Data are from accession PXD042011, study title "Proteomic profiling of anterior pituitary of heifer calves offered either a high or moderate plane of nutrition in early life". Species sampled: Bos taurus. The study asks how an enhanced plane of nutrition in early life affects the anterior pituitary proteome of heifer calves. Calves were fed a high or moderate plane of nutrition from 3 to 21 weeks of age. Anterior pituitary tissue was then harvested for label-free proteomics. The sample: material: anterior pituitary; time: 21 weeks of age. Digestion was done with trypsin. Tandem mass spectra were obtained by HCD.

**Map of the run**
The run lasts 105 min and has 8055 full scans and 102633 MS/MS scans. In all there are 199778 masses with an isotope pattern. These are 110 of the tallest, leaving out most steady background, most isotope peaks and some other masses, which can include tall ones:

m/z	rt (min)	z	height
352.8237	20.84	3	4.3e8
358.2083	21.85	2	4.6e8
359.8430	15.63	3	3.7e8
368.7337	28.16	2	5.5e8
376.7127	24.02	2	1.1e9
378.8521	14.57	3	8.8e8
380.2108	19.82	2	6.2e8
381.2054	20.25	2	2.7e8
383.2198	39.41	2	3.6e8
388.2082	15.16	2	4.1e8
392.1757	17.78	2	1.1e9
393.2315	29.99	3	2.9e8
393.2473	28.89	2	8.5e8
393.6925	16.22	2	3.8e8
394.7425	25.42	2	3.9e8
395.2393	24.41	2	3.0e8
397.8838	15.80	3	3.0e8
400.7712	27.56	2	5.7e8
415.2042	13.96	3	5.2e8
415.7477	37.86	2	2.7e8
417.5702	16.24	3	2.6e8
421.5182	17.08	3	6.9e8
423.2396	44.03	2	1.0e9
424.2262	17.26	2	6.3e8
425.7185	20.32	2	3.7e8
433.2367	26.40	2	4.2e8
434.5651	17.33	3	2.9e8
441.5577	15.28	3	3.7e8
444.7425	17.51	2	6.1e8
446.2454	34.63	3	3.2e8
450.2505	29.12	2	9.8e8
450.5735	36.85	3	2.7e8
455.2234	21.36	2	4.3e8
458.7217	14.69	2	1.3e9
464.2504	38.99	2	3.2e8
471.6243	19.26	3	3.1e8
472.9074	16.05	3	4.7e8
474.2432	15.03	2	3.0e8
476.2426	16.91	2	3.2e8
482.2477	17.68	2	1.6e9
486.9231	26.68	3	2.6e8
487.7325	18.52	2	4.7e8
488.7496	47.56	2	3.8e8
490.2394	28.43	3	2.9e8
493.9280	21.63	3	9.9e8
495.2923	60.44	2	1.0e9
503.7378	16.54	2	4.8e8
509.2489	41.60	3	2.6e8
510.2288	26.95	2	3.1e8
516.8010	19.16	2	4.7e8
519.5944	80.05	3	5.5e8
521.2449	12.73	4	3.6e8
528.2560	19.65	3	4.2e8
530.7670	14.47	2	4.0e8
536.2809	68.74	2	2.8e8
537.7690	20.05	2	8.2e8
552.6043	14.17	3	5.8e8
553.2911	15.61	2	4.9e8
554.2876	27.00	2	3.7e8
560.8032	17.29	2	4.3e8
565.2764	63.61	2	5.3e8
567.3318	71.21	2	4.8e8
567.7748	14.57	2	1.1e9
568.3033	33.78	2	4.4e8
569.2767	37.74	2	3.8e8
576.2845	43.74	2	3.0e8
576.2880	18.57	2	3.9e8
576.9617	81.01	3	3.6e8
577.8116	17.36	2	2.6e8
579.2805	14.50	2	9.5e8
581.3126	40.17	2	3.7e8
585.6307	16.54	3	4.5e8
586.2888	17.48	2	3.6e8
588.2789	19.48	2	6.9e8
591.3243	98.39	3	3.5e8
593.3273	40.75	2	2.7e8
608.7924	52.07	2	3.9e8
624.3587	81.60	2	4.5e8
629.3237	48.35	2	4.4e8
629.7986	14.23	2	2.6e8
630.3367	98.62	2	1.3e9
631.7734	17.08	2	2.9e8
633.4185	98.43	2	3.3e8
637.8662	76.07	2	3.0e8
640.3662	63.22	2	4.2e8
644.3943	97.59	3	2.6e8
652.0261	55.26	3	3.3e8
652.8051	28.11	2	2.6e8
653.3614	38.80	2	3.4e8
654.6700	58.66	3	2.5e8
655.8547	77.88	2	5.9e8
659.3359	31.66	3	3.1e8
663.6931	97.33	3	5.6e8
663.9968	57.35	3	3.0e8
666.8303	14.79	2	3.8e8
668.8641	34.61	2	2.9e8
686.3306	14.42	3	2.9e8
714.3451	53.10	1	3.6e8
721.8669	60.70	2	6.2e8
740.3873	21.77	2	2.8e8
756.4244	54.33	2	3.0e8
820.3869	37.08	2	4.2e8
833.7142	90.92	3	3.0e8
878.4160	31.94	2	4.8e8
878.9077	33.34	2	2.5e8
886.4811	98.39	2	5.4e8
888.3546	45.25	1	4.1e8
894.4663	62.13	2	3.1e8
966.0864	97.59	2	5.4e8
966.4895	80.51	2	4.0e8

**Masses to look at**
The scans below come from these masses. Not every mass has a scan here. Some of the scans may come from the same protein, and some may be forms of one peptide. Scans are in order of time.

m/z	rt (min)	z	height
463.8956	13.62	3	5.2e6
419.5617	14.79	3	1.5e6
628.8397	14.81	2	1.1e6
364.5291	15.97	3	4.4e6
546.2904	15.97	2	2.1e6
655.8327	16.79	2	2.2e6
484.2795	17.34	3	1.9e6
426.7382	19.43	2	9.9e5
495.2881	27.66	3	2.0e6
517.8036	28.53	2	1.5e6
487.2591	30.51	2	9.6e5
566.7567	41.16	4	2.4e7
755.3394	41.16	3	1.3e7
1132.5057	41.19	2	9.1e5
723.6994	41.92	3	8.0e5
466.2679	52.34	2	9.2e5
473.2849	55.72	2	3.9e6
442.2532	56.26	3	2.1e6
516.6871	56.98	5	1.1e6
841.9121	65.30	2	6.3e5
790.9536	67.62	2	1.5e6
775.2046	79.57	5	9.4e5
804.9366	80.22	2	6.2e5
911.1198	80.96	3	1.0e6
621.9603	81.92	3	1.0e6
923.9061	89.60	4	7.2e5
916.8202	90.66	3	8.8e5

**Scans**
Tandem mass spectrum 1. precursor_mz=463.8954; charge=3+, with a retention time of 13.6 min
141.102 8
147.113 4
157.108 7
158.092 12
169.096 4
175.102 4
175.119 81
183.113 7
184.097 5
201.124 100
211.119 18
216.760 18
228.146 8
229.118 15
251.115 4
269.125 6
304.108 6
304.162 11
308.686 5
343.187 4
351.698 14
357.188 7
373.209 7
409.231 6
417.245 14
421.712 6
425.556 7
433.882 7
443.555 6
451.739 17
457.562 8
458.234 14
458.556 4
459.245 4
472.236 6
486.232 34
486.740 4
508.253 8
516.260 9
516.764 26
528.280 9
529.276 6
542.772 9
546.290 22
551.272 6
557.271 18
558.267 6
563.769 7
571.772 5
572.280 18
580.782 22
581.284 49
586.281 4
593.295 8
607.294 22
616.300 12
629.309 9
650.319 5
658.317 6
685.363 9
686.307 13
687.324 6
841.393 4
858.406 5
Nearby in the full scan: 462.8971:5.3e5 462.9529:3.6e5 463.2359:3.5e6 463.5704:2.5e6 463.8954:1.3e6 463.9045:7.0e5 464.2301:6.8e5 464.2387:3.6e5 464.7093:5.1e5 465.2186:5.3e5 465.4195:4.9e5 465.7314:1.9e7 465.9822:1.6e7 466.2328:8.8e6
Call: DLESAEERRER
Assignment confidence: 99%
Next best: none close
From: 26S proteasome non-ATPase regulatory subunit 3 (PSMD3, Q2KJ46)
Fragment annotation:
ion	m/z
y1-H2O	157.11
y1-NH3	158.09
y1	175.12
a2	201.12
b2	229.12
y2	304.16
y4++	308.69
y5++	373.21
y10+++	425.56
AEER internal	486.23
y8-NH3++	508.25
y8++	516.76
y9-H2O++	572.28
y9++	581.28
y10-NH3++	629.31

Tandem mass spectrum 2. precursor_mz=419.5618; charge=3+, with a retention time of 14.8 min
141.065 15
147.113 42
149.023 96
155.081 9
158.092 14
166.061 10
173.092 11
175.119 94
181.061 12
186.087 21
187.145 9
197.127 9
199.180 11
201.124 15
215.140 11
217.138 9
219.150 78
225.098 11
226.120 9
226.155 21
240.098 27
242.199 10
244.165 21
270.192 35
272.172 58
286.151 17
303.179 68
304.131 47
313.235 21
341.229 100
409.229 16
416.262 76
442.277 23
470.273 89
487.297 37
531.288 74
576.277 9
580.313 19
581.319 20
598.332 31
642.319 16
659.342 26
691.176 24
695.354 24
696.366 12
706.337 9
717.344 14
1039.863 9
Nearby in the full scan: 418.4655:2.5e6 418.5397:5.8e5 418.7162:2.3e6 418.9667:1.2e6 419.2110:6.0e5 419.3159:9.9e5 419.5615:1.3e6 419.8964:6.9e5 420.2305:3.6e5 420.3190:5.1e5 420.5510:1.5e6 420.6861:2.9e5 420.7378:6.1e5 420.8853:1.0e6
Call: RLAEQQDLQR
Assignment confidence: 99%
Next best: none close
From: Nesprin-2 (SYNE2, F1MF78)
Fragment annotation:
ion	m/z
y1-NH3	158.09
y1	175.12
a2	242.20
b2	270.19
y2-NH3	286.15
y2	303.18
a3	313.24
b3	341.23
y3	416.26
a4	442.28
b4	470.27
y4	531.29
b5-H2O	580.31
b5	598.33
y5-NH3	642.32
y5	659.34

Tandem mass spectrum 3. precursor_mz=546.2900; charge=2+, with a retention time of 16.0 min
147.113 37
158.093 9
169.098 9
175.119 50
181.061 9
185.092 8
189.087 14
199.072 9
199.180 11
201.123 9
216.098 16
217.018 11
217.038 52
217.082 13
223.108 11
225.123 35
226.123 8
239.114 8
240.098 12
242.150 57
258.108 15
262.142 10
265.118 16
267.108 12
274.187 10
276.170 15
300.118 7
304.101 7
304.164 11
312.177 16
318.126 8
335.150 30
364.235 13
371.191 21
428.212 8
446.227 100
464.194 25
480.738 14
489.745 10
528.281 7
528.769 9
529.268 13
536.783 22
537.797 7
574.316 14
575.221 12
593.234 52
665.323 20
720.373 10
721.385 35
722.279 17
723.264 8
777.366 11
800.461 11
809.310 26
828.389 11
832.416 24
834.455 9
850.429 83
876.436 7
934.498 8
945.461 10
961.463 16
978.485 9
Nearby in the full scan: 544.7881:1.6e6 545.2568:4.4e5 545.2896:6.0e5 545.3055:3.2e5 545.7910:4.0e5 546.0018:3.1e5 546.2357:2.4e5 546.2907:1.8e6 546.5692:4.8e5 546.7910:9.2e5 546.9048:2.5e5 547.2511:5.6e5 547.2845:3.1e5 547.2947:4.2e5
Call: IQEFKPSDK
Assignment confidence: 99%
Next best: none close
From: Ubiquitin-like modifier-activating enzyme 6 (UBA6, A4FV03)
Fragment annotation:
ion	m/z
y1	147.11
PS internal	185.09
b2-NH3	225.12
QE-H2O internal	240.10
b2	242.15
QE internal	258.11
y2	262.14
FK internal	276.17
PSD internal	300.12
b3	371.19
y4-H2O	428.21
y4	446.23
y8-H2O++	480.74
y8++	489.75
y5	574.32
y6	721.39
y7-H2O	832.42
y7	850.43
b8	945.46
y8-NH3	961.46
y8	978.49
Likely also present: IIHEDGYSEEEC[Carbamidomethyl]R, 3+, precursor 546.24. Ions: y1 175.12, y2 335.15, b3 364.24, y3 464.19, y4 593.23, b6 665.32, y5 722.28, y6 809.31, b7 828.39

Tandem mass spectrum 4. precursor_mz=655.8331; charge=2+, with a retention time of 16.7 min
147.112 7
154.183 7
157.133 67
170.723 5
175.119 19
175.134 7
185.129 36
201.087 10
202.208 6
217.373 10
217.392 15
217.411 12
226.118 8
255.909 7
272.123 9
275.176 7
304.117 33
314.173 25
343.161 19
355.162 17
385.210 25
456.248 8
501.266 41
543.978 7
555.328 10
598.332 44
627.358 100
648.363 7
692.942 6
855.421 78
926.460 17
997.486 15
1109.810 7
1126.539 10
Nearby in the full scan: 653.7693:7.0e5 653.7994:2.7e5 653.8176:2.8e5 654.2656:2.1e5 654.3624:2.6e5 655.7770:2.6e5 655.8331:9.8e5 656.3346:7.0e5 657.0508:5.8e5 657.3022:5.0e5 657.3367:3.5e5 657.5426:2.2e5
Call: AIEAAPQEPEQK
Assignment confidence: 99%
Next best: none close
From: FLYWCH family member 2 (FLYWCH2, E1BBK3)
Fragment annotation:
ion	m/z
y1	147.11
a2	157.13
b2	185.13
EA internal	201.09
PQ internal	226.12
EAA internal	272.12
y2	275.18
b3	314.17
PQE internal	355.16
b4	385.21
b5	456.25
y4	501.27
y7	855.42
y8	926.46
y9	997.49
y10	1126.54

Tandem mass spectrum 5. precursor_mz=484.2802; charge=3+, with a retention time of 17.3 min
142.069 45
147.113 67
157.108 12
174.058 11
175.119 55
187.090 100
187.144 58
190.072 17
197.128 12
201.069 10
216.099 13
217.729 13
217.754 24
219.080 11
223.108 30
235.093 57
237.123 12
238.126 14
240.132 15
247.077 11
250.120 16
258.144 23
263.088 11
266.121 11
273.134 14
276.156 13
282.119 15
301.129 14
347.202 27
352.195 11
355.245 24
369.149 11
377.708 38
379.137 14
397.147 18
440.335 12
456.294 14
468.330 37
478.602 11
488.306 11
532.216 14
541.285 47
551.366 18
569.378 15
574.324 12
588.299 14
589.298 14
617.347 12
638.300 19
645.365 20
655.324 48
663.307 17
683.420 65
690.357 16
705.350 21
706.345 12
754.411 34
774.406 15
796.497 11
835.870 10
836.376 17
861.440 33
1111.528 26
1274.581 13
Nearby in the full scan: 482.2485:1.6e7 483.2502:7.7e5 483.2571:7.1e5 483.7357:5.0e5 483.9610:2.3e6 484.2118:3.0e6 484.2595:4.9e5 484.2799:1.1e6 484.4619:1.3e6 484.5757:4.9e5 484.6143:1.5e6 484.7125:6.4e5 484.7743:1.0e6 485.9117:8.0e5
Call: RVVITNLNGHTAR
Assignment confidence: 99%
Next best: none close
From: Elongator complex protein 2 (ELP2, E1BEP7)
Fragment annotation:
ion	m/z
y1-H2O	157.11
y1	175.12
y3	347.20
b3	355.25
a4	440.34
b4	468.33
parent-NH3+++	478.60
y5	541.29
b5-H2O	551.37
b5	569.38
y6-NH3	638.30
y6	655.32
b6	683.42
b7	796.50

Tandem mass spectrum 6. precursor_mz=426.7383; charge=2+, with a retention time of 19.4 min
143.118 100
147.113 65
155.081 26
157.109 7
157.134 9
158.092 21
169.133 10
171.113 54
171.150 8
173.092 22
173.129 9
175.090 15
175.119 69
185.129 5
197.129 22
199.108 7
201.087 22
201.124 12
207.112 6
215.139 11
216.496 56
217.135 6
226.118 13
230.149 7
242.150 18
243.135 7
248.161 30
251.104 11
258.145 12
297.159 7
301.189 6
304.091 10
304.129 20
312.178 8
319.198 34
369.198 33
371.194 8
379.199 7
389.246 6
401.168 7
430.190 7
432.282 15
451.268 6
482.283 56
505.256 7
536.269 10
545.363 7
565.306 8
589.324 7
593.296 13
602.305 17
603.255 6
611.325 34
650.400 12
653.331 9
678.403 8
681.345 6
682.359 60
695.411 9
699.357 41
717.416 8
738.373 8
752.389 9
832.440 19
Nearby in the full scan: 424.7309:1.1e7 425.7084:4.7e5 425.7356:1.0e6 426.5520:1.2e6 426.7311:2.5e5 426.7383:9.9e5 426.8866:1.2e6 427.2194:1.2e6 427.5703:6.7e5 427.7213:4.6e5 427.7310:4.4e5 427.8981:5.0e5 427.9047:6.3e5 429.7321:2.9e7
Call: VAALEGHR
Assignment confidence: 80%
Next best: VAAELGHR (confidence 15%)
The order of two neighbouring residues is in doubt.
From: Ankyrin repeat domain containing 50 (ANKRD50, E1B7G6), if the peptide is right
Fragment annotation (top candidate):
ion	m/z
a2	143.12
y1-H2O	157.11
y1-NH3	158.09
b2	171.11
y1	175.12
b3	242.15
y5-H2O++	297.16
y2	312.18
y3	369.20
ALEG internal	371.19
y5	611.33
y6	682.36
Likely also present: MADKDGDLIATK, 3+, precursor 426.55. Ions: y1 147.11, y2 248.16, y3 319.20, y4 432.28, y5 545.36, y7 717.42, y8 832.44

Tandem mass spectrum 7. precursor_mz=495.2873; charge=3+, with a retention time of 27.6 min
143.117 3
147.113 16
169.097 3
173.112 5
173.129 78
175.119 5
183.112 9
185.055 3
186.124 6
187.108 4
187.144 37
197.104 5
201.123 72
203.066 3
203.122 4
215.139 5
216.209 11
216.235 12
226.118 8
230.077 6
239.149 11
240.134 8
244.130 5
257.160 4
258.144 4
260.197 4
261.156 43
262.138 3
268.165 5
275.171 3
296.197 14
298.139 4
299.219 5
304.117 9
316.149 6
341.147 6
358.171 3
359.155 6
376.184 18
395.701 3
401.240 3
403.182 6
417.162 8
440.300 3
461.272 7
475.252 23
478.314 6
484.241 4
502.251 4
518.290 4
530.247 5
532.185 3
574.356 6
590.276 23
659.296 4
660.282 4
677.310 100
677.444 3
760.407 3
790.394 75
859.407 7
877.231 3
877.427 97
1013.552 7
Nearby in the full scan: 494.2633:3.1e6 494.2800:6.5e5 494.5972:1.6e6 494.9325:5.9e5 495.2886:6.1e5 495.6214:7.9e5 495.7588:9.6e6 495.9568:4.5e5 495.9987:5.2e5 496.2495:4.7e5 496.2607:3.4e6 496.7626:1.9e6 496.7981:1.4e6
Call: TLQKPENVISVQK
Assignment confidence: 90%
Next best: none close
From: Nesprin-2 (SYNE2, F1MF78)
Fragment annotation:
ion	m/z
y1	147.11
a2	187.14
b2	215.14
y2-H2O	257.16
y2-NH3	258.14
y2	275.17
y4	461.27
y5	574.36
Likely also present: ISISDVDNK, 2+, precursor 495.76. Ions: b2 201.12, y2 261.16, y3 376.18, b4 401.24, y4 475.25, y5 590.28, y6 677.31, y7 790.39, y8 877.43

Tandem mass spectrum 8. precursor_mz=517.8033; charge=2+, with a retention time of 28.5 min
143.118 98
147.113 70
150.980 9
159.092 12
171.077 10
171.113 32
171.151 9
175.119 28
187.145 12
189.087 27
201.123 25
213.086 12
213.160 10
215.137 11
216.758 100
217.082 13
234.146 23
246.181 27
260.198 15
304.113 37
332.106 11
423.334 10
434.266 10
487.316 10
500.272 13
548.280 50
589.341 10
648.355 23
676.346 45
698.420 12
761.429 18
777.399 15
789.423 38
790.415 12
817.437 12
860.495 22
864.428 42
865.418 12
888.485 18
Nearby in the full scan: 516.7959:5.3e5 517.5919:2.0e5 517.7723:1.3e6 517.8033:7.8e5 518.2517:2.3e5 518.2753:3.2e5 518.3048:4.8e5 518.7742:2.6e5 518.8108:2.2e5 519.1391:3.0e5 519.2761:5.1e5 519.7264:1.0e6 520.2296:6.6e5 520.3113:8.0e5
Call: RLYDQLVK
Assignment confidence: 90%
Next best: none close
From: Nesprin-2 (SYNE2, F1MF78)
Fragment annotation:
ion	m/z
y1	147.11
y2	246.18
y4	487.32
b4	548.28
b5	676.35
a6	761.43
b6	789.42
y7-H2O	860.50
b7	888.49

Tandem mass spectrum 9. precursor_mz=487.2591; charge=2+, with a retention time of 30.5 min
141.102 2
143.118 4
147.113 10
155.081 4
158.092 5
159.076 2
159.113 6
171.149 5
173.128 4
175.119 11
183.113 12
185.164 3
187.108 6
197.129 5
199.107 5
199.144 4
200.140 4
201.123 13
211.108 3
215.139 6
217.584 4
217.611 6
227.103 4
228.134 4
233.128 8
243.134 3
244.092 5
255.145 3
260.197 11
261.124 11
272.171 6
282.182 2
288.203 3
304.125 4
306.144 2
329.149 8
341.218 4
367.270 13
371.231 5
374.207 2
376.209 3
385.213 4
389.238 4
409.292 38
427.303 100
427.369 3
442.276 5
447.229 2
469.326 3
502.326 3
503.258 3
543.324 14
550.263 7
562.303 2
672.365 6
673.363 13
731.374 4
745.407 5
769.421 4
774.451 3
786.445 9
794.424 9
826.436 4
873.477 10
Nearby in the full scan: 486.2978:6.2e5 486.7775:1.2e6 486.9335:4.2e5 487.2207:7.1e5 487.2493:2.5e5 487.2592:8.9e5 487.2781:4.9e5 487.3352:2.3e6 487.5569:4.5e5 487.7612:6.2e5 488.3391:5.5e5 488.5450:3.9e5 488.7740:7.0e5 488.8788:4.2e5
Call: FGPETAVPR
Assignment confidence: 90%
Next best: none close
From: Coenzyme Q10A (COQ10A, F6QTR5)
Fragment annotation:
ion	m/z
y1-NH3	158.09
y1	175.12
y2-NH3	255.15
y2	272.17
y7-H2O++	376.21
y7++	385.21
y4	442.28
y5	543.32
y6	672.37
y7	769.42
y8	826.44

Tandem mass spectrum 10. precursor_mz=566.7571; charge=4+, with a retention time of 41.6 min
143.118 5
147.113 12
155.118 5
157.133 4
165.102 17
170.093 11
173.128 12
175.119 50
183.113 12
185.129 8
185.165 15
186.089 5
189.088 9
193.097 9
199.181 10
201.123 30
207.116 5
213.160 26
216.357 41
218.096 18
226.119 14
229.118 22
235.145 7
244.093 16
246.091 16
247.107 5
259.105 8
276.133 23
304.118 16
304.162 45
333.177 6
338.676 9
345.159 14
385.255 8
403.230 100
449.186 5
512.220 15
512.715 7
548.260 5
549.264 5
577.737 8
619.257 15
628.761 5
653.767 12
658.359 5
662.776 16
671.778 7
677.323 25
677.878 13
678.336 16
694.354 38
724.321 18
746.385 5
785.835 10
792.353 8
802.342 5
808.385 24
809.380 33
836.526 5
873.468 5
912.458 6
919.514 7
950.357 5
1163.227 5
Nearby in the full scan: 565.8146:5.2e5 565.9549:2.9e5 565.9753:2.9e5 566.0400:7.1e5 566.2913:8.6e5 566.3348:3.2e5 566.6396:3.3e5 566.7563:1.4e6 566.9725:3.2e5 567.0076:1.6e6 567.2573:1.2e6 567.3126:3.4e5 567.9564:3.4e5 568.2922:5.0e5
Call: FQSSHHPSDMTSLDQYVER
Assignment confidence: 99%
Next best: none close
From: Endoplasmin (HSP90B1, Q95M18)
Fragment annotation:
ion	m/z
SL-CO internal	173.13
y1	175.12
SL-H2O internal	183.11
TS internal	189.09
SL internal	201.12
LD internal	229.12
DQ internal	244.09
b2-NH3	259.11
b2	276.13
y2	304.16
y5-H2O++	338.68
b3-H2O	345.16
y3	403.23
SSHH internal	449.19
b9++	512.22
y4-NH3	549.26
b10++	577.74
b11-H2O++	619.26
b12-H2O++	662.78
b12++	671.78
y5-NH3	677.32
y5	694.35
b6	724.32
b14++	785.84
y6-NH3	792.35
y6	809.38

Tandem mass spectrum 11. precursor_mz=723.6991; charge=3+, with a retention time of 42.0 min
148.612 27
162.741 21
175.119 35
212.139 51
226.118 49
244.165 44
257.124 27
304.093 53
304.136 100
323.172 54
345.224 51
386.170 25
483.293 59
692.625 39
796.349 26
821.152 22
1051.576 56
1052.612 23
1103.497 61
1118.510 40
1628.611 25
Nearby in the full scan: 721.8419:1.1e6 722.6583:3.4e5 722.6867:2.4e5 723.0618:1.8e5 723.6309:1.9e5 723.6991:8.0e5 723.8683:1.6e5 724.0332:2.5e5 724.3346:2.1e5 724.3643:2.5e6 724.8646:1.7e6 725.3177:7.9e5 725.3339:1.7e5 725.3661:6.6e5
Call: AGQEPSPEPPQPGTDVVPAAPK
Assignment confidence: 90%
Next best: none close
From: FLYWCH family member 2 (FLYWCH2, E1BBK3)
Fragment annotation:
ion	m/z
y2	244.17
b3	257.12
PPQ internal	323.17
b4	386.17
y5	483.29
b8	796.35
y11	1051.58
b11	1118.51

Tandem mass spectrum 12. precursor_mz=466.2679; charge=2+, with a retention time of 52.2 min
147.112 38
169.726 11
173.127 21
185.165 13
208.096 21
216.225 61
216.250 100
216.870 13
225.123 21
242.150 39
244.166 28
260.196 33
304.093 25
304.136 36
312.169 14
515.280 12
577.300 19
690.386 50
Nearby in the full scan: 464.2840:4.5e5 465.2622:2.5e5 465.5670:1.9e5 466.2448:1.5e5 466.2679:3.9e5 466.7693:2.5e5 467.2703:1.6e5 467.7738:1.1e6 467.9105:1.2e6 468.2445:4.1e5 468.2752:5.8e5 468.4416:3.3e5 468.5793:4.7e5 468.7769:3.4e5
Call: LQLGEMIK
Assignment confidence: 98%
Next best: none close
From: Nesprin-2 (SYNE2, F1MF78)
Fragment annotation:
ion	m/z
y1	147.11
b2-NH3	225.12
b2	242.15
y2	260.20
y5	577.30
y6	690.39

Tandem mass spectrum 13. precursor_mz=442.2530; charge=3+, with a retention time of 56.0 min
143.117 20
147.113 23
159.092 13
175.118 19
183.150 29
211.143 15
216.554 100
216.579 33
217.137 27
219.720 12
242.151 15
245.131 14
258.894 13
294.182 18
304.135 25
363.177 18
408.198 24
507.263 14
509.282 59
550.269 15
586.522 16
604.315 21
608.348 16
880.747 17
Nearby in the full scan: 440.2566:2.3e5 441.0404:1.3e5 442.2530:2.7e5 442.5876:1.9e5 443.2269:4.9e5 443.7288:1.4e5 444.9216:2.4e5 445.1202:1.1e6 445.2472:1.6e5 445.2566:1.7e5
Call: MLYVPIVPGHAK
Assignment confidence: 99%
Next best: none close
From: Ubiquitin-like modifier-activating enzyme 6 (UBA6, A4FV03)
Fragment annotation:
ion	m/z
y1	147.11
a2	217.14
b2	245.13
PGHA internal	363.18
b3	408.20
b4	507.26
y5	509.28
b5	604.32
y6	608.35

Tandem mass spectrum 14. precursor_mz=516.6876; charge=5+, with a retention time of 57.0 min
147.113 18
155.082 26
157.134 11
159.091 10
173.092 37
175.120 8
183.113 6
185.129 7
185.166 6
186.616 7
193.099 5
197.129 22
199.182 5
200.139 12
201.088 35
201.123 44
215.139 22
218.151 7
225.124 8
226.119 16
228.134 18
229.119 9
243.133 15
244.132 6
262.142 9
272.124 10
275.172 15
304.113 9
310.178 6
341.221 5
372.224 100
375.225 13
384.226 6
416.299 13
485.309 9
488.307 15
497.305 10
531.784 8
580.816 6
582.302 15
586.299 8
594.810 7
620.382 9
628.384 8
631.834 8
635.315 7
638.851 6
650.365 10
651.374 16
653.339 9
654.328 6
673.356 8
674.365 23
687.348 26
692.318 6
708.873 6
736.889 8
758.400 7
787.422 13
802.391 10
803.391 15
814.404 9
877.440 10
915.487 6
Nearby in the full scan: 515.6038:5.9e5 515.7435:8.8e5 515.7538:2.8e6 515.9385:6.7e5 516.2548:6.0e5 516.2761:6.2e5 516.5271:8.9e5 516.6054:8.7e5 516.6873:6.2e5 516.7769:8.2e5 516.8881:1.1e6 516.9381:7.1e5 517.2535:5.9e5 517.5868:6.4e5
Call: GVINIIPGSGGVVGQHLSEHPDIRK
Assignment confidence: 90%
Next best: none close
From: formyltetrahydrofolate dehydrogenase (ALDH1L2, A0AAA9T8F7)
Fragment annotation:
ion	m/z
y1	147.11
y3-NH3++	200.14
b4	384.23
y3	416.30
b5	497.31
y5	628.38
y12++	708.87
y13++	758.40
y7-NH3	877.44

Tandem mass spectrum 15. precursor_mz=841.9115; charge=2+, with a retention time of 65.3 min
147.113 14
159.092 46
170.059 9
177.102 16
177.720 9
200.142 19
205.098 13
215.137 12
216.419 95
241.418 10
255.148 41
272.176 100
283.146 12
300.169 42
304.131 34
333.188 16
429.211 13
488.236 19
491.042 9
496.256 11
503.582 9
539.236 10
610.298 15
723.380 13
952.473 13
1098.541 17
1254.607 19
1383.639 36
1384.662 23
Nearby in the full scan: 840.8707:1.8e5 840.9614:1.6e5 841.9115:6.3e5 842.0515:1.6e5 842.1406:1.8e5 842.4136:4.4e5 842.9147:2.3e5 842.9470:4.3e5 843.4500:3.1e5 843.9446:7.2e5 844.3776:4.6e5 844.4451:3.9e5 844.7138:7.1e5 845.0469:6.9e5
Call: WLESSQQTLNYWK
Assignment confidence: 99%
Next best: none close
From: Nesprin-2 (SYNE2, F1MF78)
Fragment annotation:
ion	m/z
y1	147.11
immonium W	159.09
TL internal	215.14
a2	272.18
b2	300.17
y2	333.19
b3	429.21
y3	496.26
y4	610.30
y5	723.38
y7	952.47
y10	1254.61
y11	1383.64

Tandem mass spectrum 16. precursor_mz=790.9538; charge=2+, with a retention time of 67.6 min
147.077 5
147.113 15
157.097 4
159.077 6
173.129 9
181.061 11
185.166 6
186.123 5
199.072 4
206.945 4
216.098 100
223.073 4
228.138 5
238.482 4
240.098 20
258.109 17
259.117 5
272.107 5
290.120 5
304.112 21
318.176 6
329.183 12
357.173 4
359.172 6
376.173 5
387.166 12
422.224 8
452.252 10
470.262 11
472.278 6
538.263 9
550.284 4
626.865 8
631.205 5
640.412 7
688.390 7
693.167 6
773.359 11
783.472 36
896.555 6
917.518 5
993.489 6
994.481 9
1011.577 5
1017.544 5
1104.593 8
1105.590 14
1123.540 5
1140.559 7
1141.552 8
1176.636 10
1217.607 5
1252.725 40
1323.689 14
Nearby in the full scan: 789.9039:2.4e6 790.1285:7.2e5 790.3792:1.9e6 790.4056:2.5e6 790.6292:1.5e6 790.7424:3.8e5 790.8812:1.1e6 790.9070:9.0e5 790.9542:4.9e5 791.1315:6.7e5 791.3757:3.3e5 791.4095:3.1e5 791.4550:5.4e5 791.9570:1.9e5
Call: SQIPGTTLPGVLVGNK
Assignment confidence: 90%
Next best: none close
From: Intraflagellar transport protein 27 homolog (IFT27, Q0VCN3)
Fragment annotation:
ion	m/z
y1	147.11
b2-NH3	199.07
b2	216.10
y3	318.18
b3	329.18
PGTTL internal	470.26
y13++	626.87
y8	783.47
y9	896.56
y13	1252.73
Likely also present: KGDVVHC[Carbamidomethyl]WYTGTLQDGTVFDTNIQTSSK, 4+, precursor 790.13. Ions: b2 186.12, y4 422.22, y5 550.28, y9 993.49, y10 1140.56

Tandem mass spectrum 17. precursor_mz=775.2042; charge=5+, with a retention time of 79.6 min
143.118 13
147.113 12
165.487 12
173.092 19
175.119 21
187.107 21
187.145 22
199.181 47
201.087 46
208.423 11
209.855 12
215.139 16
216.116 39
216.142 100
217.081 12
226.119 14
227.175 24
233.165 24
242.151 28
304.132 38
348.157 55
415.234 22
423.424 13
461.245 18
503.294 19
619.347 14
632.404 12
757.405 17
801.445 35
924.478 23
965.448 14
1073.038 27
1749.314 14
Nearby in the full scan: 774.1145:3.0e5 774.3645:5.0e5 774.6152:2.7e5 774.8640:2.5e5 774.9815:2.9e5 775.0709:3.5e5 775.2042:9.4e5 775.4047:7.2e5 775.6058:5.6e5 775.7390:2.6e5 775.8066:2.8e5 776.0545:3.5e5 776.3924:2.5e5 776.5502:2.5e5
Call: EAFLQNSTLLDRLPQPAEPNTHVLLSSQMHSLQR with an M+1 precursor
Assignment confidence: 60%
Next best: something else (confidence 40%)
From: Nesprin-2 (SYNE2, F1MF78), if the peptide is right
Fragment annotation:
ion	m/z
a2	173.09
y1	175.12
b2	201.09
b3	348.16
b4	461.25
y4	503.29
y16++	924.48
y19++	1073.04

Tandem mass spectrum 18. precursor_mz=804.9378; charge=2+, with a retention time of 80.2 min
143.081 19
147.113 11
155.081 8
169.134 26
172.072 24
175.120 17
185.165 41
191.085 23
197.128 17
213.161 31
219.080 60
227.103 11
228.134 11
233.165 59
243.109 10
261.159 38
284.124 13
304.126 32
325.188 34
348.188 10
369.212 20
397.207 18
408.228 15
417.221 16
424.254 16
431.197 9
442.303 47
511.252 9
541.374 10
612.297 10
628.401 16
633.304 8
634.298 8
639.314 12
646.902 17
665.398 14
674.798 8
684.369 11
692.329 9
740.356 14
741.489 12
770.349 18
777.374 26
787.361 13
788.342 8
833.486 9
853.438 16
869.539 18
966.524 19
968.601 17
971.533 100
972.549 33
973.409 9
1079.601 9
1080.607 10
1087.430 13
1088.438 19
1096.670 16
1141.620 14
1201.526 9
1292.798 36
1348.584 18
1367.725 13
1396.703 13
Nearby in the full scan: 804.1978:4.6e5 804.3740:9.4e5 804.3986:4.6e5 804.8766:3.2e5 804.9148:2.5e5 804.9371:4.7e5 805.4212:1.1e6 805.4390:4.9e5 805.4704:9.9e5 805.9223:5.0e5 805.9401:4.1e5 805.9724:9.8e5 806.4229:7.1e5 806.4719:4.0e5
Call: LVADMLLIQTYSNK
Assignment confidence: 99%
Next best: none close
From: Nesprin-2 (SYNE2, F1MF78)
Fragment annotation:
ion	m/z
y1	147.11
a2	185.17
b2	213.16
y2	261.16
y3	348.19
y4	511.25
y5	612.30
y6	740.36
y7	853.44
y8	966.52
y9	1079.60
b10-H2O	1080.61
y12	1396.70
Likely also present: SMVPVQVQLSVPVVK, 2+, precursor 805.47. Ions: b2 219.08, y4 442.30, y5 541.37, y6 628.40, y7 741.49, y8 869.54, y10 1096.67, y12 1292.80

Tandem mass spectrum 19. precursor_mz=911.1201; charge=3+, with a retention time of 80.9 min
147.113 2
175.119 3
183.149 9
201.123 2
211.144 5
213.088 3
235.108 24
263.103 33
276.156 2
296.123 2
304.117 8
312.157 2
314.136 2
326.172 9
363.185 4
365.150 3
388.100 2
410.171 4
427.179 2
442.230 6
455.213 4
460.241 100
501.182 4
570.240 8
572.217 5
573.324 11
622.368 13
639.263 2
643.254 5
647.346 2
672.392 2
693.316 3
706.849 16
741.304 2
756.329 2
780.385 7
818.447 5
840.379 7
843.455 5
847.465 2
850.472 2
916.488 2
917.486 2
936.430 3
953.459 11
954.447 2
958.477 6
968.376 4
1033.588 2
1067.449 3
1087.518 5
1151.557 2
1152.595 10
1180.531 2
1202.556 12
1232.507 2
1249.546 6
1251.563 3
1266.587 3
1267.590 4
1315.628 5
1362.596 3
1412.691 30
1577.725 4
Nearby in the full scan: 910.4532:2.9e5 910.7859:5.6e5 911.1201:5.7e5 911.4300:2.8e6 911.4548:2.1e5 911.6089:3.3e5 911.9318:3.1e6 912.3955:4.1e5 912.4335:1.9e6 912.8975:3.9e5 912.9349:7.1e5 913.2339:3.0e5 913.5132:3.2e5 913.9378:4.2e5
Call: RYVDLTVSFAPDVDGDEDLPGPPVR with an M+2 precursor
Assignment confidence: 90%
Next best: none close
From: Ubiquitin-like modifier-activating enzyme 6 (UBA6, A4FV03)
Fragment annotation:
ion	m/z
y1	175.12
y6	622.37
b5	647.35
b7	847.47
y8	850.47
b8-H2O	916.49
b8-H2O M+1	917.49
y11	1151.56
b10	1152.60
y12-NH3	1249.55
y12	1266.59
y12 M+1	1267.59
y15	1577.73

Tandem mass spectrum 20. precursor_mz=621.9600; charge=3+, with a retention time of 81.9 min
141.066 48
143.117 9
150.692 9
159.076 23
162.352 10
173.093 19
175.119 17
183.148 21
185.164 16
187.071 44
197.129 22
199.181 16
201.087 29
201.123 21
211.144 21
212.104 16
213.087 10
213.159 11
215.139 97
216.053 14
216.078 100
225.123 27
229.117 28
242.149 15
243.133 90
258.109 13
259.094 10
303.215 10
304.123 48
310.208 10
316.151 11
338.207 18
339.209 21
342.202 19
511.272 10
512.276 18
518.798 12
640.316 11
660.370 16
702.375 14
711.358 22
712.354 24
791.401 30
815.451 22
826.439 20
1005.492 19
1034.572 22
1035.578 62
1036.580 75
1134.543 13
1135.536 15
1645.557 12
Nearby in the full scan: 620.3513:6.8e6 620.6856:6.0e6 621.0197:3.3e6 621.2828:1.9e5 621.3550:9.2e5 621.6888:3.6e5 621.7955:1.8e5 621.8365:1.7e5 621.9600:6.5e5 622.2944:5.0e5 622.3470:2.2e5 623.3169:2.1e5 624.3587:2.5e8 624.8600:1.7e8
Call: ADAEETLEDVMEEVRK
Assignment confidence: 90%
Next best: none close
From: LMBR1 domain containing 2 (LMBRD2, F1N242)
Fragment annotation:
ion	m/z
a2	159.08
b2	187.07
b3	258.11
y2	303.22
y5	660.37
y6	791.40
y8	1005.49
y9	1134.54
y9 M+1	1135.54

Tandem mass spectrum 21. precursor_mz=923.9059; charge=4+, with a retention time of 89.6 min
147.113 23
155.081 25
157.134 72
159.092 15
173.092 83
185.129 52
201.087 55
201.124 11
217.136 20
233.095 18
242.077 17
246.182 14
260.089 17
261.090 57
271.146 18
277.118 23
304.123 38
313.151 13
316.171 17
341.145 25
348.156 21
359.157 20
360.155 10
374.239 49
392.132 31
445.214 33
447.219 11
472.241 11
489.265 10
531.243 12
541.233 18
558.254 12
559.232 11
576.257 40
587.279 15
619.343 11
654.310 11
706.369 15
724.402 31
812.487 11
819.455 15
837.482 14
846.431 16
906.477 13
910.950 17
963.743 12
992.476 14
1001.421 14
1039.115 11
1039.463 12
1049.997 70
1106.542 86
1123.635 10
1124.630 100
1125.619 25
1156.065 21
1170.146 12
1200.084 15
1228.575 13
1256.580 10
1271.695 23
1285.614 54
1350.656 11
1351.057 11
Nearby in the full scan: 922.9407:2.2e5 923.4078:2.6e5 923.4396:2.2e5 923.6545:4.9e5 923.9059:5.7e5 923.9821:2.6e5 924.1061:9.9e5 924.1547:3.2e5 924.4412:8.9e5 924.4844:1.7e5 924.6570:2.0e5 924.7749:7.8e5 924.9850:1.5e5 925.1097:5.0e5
Call: AIMEMIDWMNNVEHQTEDEDSEHSLSSASQVK with an M+2 precursor
Assignment confidence: 85%
Next best: something else (confidence 15%)
From: Nesprin-2 (SYNE2, F1MF78)
Fragment annotation:
ion	m/z
y1	147.11
a2	157.13
immonium W	159.09
b2	185.13
y2	246.18
b3	316.17
QTE-H2O internal	341.15
QTE internal	359.16
y3	374.24
MEM internal	392.13
b4	445.21
b5	576.26
y6	619.34
y7	706.37
y8	819.46
y9	906.48
y26+++	1001.42
y27+++	1039.12

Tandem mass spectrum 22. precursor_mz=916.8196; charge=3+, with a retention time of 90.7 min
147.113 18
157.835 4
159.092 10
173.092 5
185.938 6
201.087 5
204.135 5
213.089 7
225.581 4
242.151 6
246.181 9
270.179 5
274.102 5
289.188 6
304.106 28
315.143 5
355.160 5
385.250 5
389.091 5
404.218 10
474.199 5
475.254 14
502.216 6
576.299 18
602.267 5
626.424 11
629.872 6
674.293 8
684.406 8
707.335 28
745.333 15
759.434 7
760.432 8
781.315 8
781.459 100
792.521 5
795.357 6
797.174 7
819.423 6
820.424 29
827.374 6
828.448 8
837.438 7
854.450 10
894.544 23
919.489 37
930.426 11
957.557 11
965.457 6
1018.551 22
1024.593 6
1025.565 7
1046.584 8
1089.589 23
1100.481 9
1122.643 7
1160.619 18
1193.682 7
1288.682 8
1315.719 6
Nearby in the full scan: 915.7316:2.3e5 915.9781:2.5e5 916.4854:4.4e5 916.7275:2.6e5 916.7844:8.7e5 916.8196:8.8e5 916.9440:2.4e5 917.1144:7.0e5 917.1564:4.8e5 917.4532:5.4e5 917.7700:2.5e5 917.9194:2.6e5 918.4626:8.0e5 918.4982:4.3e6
Call: WQQLANINTSGNNLAEVLPPALQGAK with an M+1 precursor
Assignment confidence: 75%
Next best: something else (confidence 25%)
From: Nesprin-2 (SYNE2, F1MF78), if the peptide is right
Fragment annotation:
ion	m/z
y1	147.11
immonium W	159.09
b2	315.14
y7	684.41
y15-NH3++	759.43
y8	781.46
b7-NH3	837.44
b7	854.45
y9	894.54
y11	1122.64
y12	1193.68

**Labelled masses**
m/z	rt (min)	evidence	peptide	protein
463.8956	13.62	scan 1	DLESAEERRER	PSMD3
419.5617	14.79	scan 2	RLAEQQDLQR	SYNE2
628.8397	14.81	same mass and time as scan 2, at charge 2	RLAEQQDLQR	SYNE2
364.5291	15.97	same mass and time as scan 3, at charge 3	IQEFKPSDK	UBA6
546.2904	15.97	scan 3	IQEFKPSDK	UBA6
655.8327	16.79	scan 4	AIEAAPQEPEQK	FLYWCH2
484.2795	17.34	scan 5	RVVITNLNGHTAR	ELP2
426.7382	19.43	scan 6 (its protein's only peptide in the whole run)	VAALEGHR (uncertain)	ANKRD50, if the peptide is right (rests on one peptide)
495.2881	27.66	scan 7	TLQKPENVISVQK	SYNE2
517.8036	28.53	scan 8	RLYDQLVK	SYNE2
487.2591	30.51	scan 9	FGPETAVPR	COQ10A
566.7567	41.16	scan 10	FQSSHHPSDMTSLDQYVER	HSP90B1
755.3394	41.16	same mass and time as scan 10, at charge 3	FQSSHHPSDMTSLDQYVER	HSP90B1
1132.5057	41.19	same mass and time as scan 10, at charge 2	FQSSHHPSDMTSLDQYVER	HSP90B1
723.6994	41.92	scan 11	AGQEPSPEPPQPGTDVVPAAPK	FLYWCH2
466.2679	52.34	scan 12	LQLGEMIK	SYNE2
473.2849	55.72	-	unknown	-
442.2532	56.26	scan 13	MLYVPIVPGHAK	UBA6
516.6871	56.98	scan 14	GVINIIPGSGGVVGQHLSEHPDIRK	ALDH1L2
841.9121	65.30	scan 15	WLESSQQTLNYWK	SYNE2
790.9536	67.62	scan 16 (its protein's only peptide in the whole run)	SQIPGTTLPGVLVGNK	IFT27 (rests on one peptide)
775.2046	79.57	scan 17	EAFLQNSTLLDRLPQPAEPNTHVLLSSQMHSLQR with an M+1 precursor (uncertain)	SYNE2, if the peptide is right
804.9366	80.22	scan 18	LVADMLLIQTYSNK	SYNE2
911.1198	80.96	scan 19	RYVDLTVSFAPDVDGDEDLPGPPVR with an M+2 precursor	UBA6
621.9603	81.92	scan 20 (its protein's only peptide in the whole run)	ADAEETLEDVMEEVRK	LMBRD2 (rests on one peptide)
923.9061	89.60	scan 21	AIMEMIDWMNNVEHQTEDEDSEHSLSSASQVK with an M+2 precursor	SYNE2
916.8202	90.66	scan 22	WQQLANINTSGNNLAEVLPPALQGAK with an M+1 precursor (uncertain)	SYNE2, if the peptide is right

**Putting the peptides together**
- Scans 2, 7, 8, 12, 15, 18 and 21: 7 peptides of Nesprin-2 (SYNE2, F1MF78). These scans cover residues 4649-4656, 4791-4804, 4964-4976, 5069-5100, 5200-5212, 5802-5809 and 6068-6077 of its 6920 residues. Scans 17 and 22 may belong here too.
- Scans 3, 13 and 19: 3 peptides of Ubiquitin-like modifier-activating enzyme 6 (UBA6, A4FV03). These scans cover residues 792-800, 992-1003 and 1020-1044 of its 1057 residues.
- Scans 4 and 11: 2 peptides of FLYWCH family member 2 (FLYWCH2, E1BBK3). These scans cover residues 16-37 and 93-104 of its 144 residues.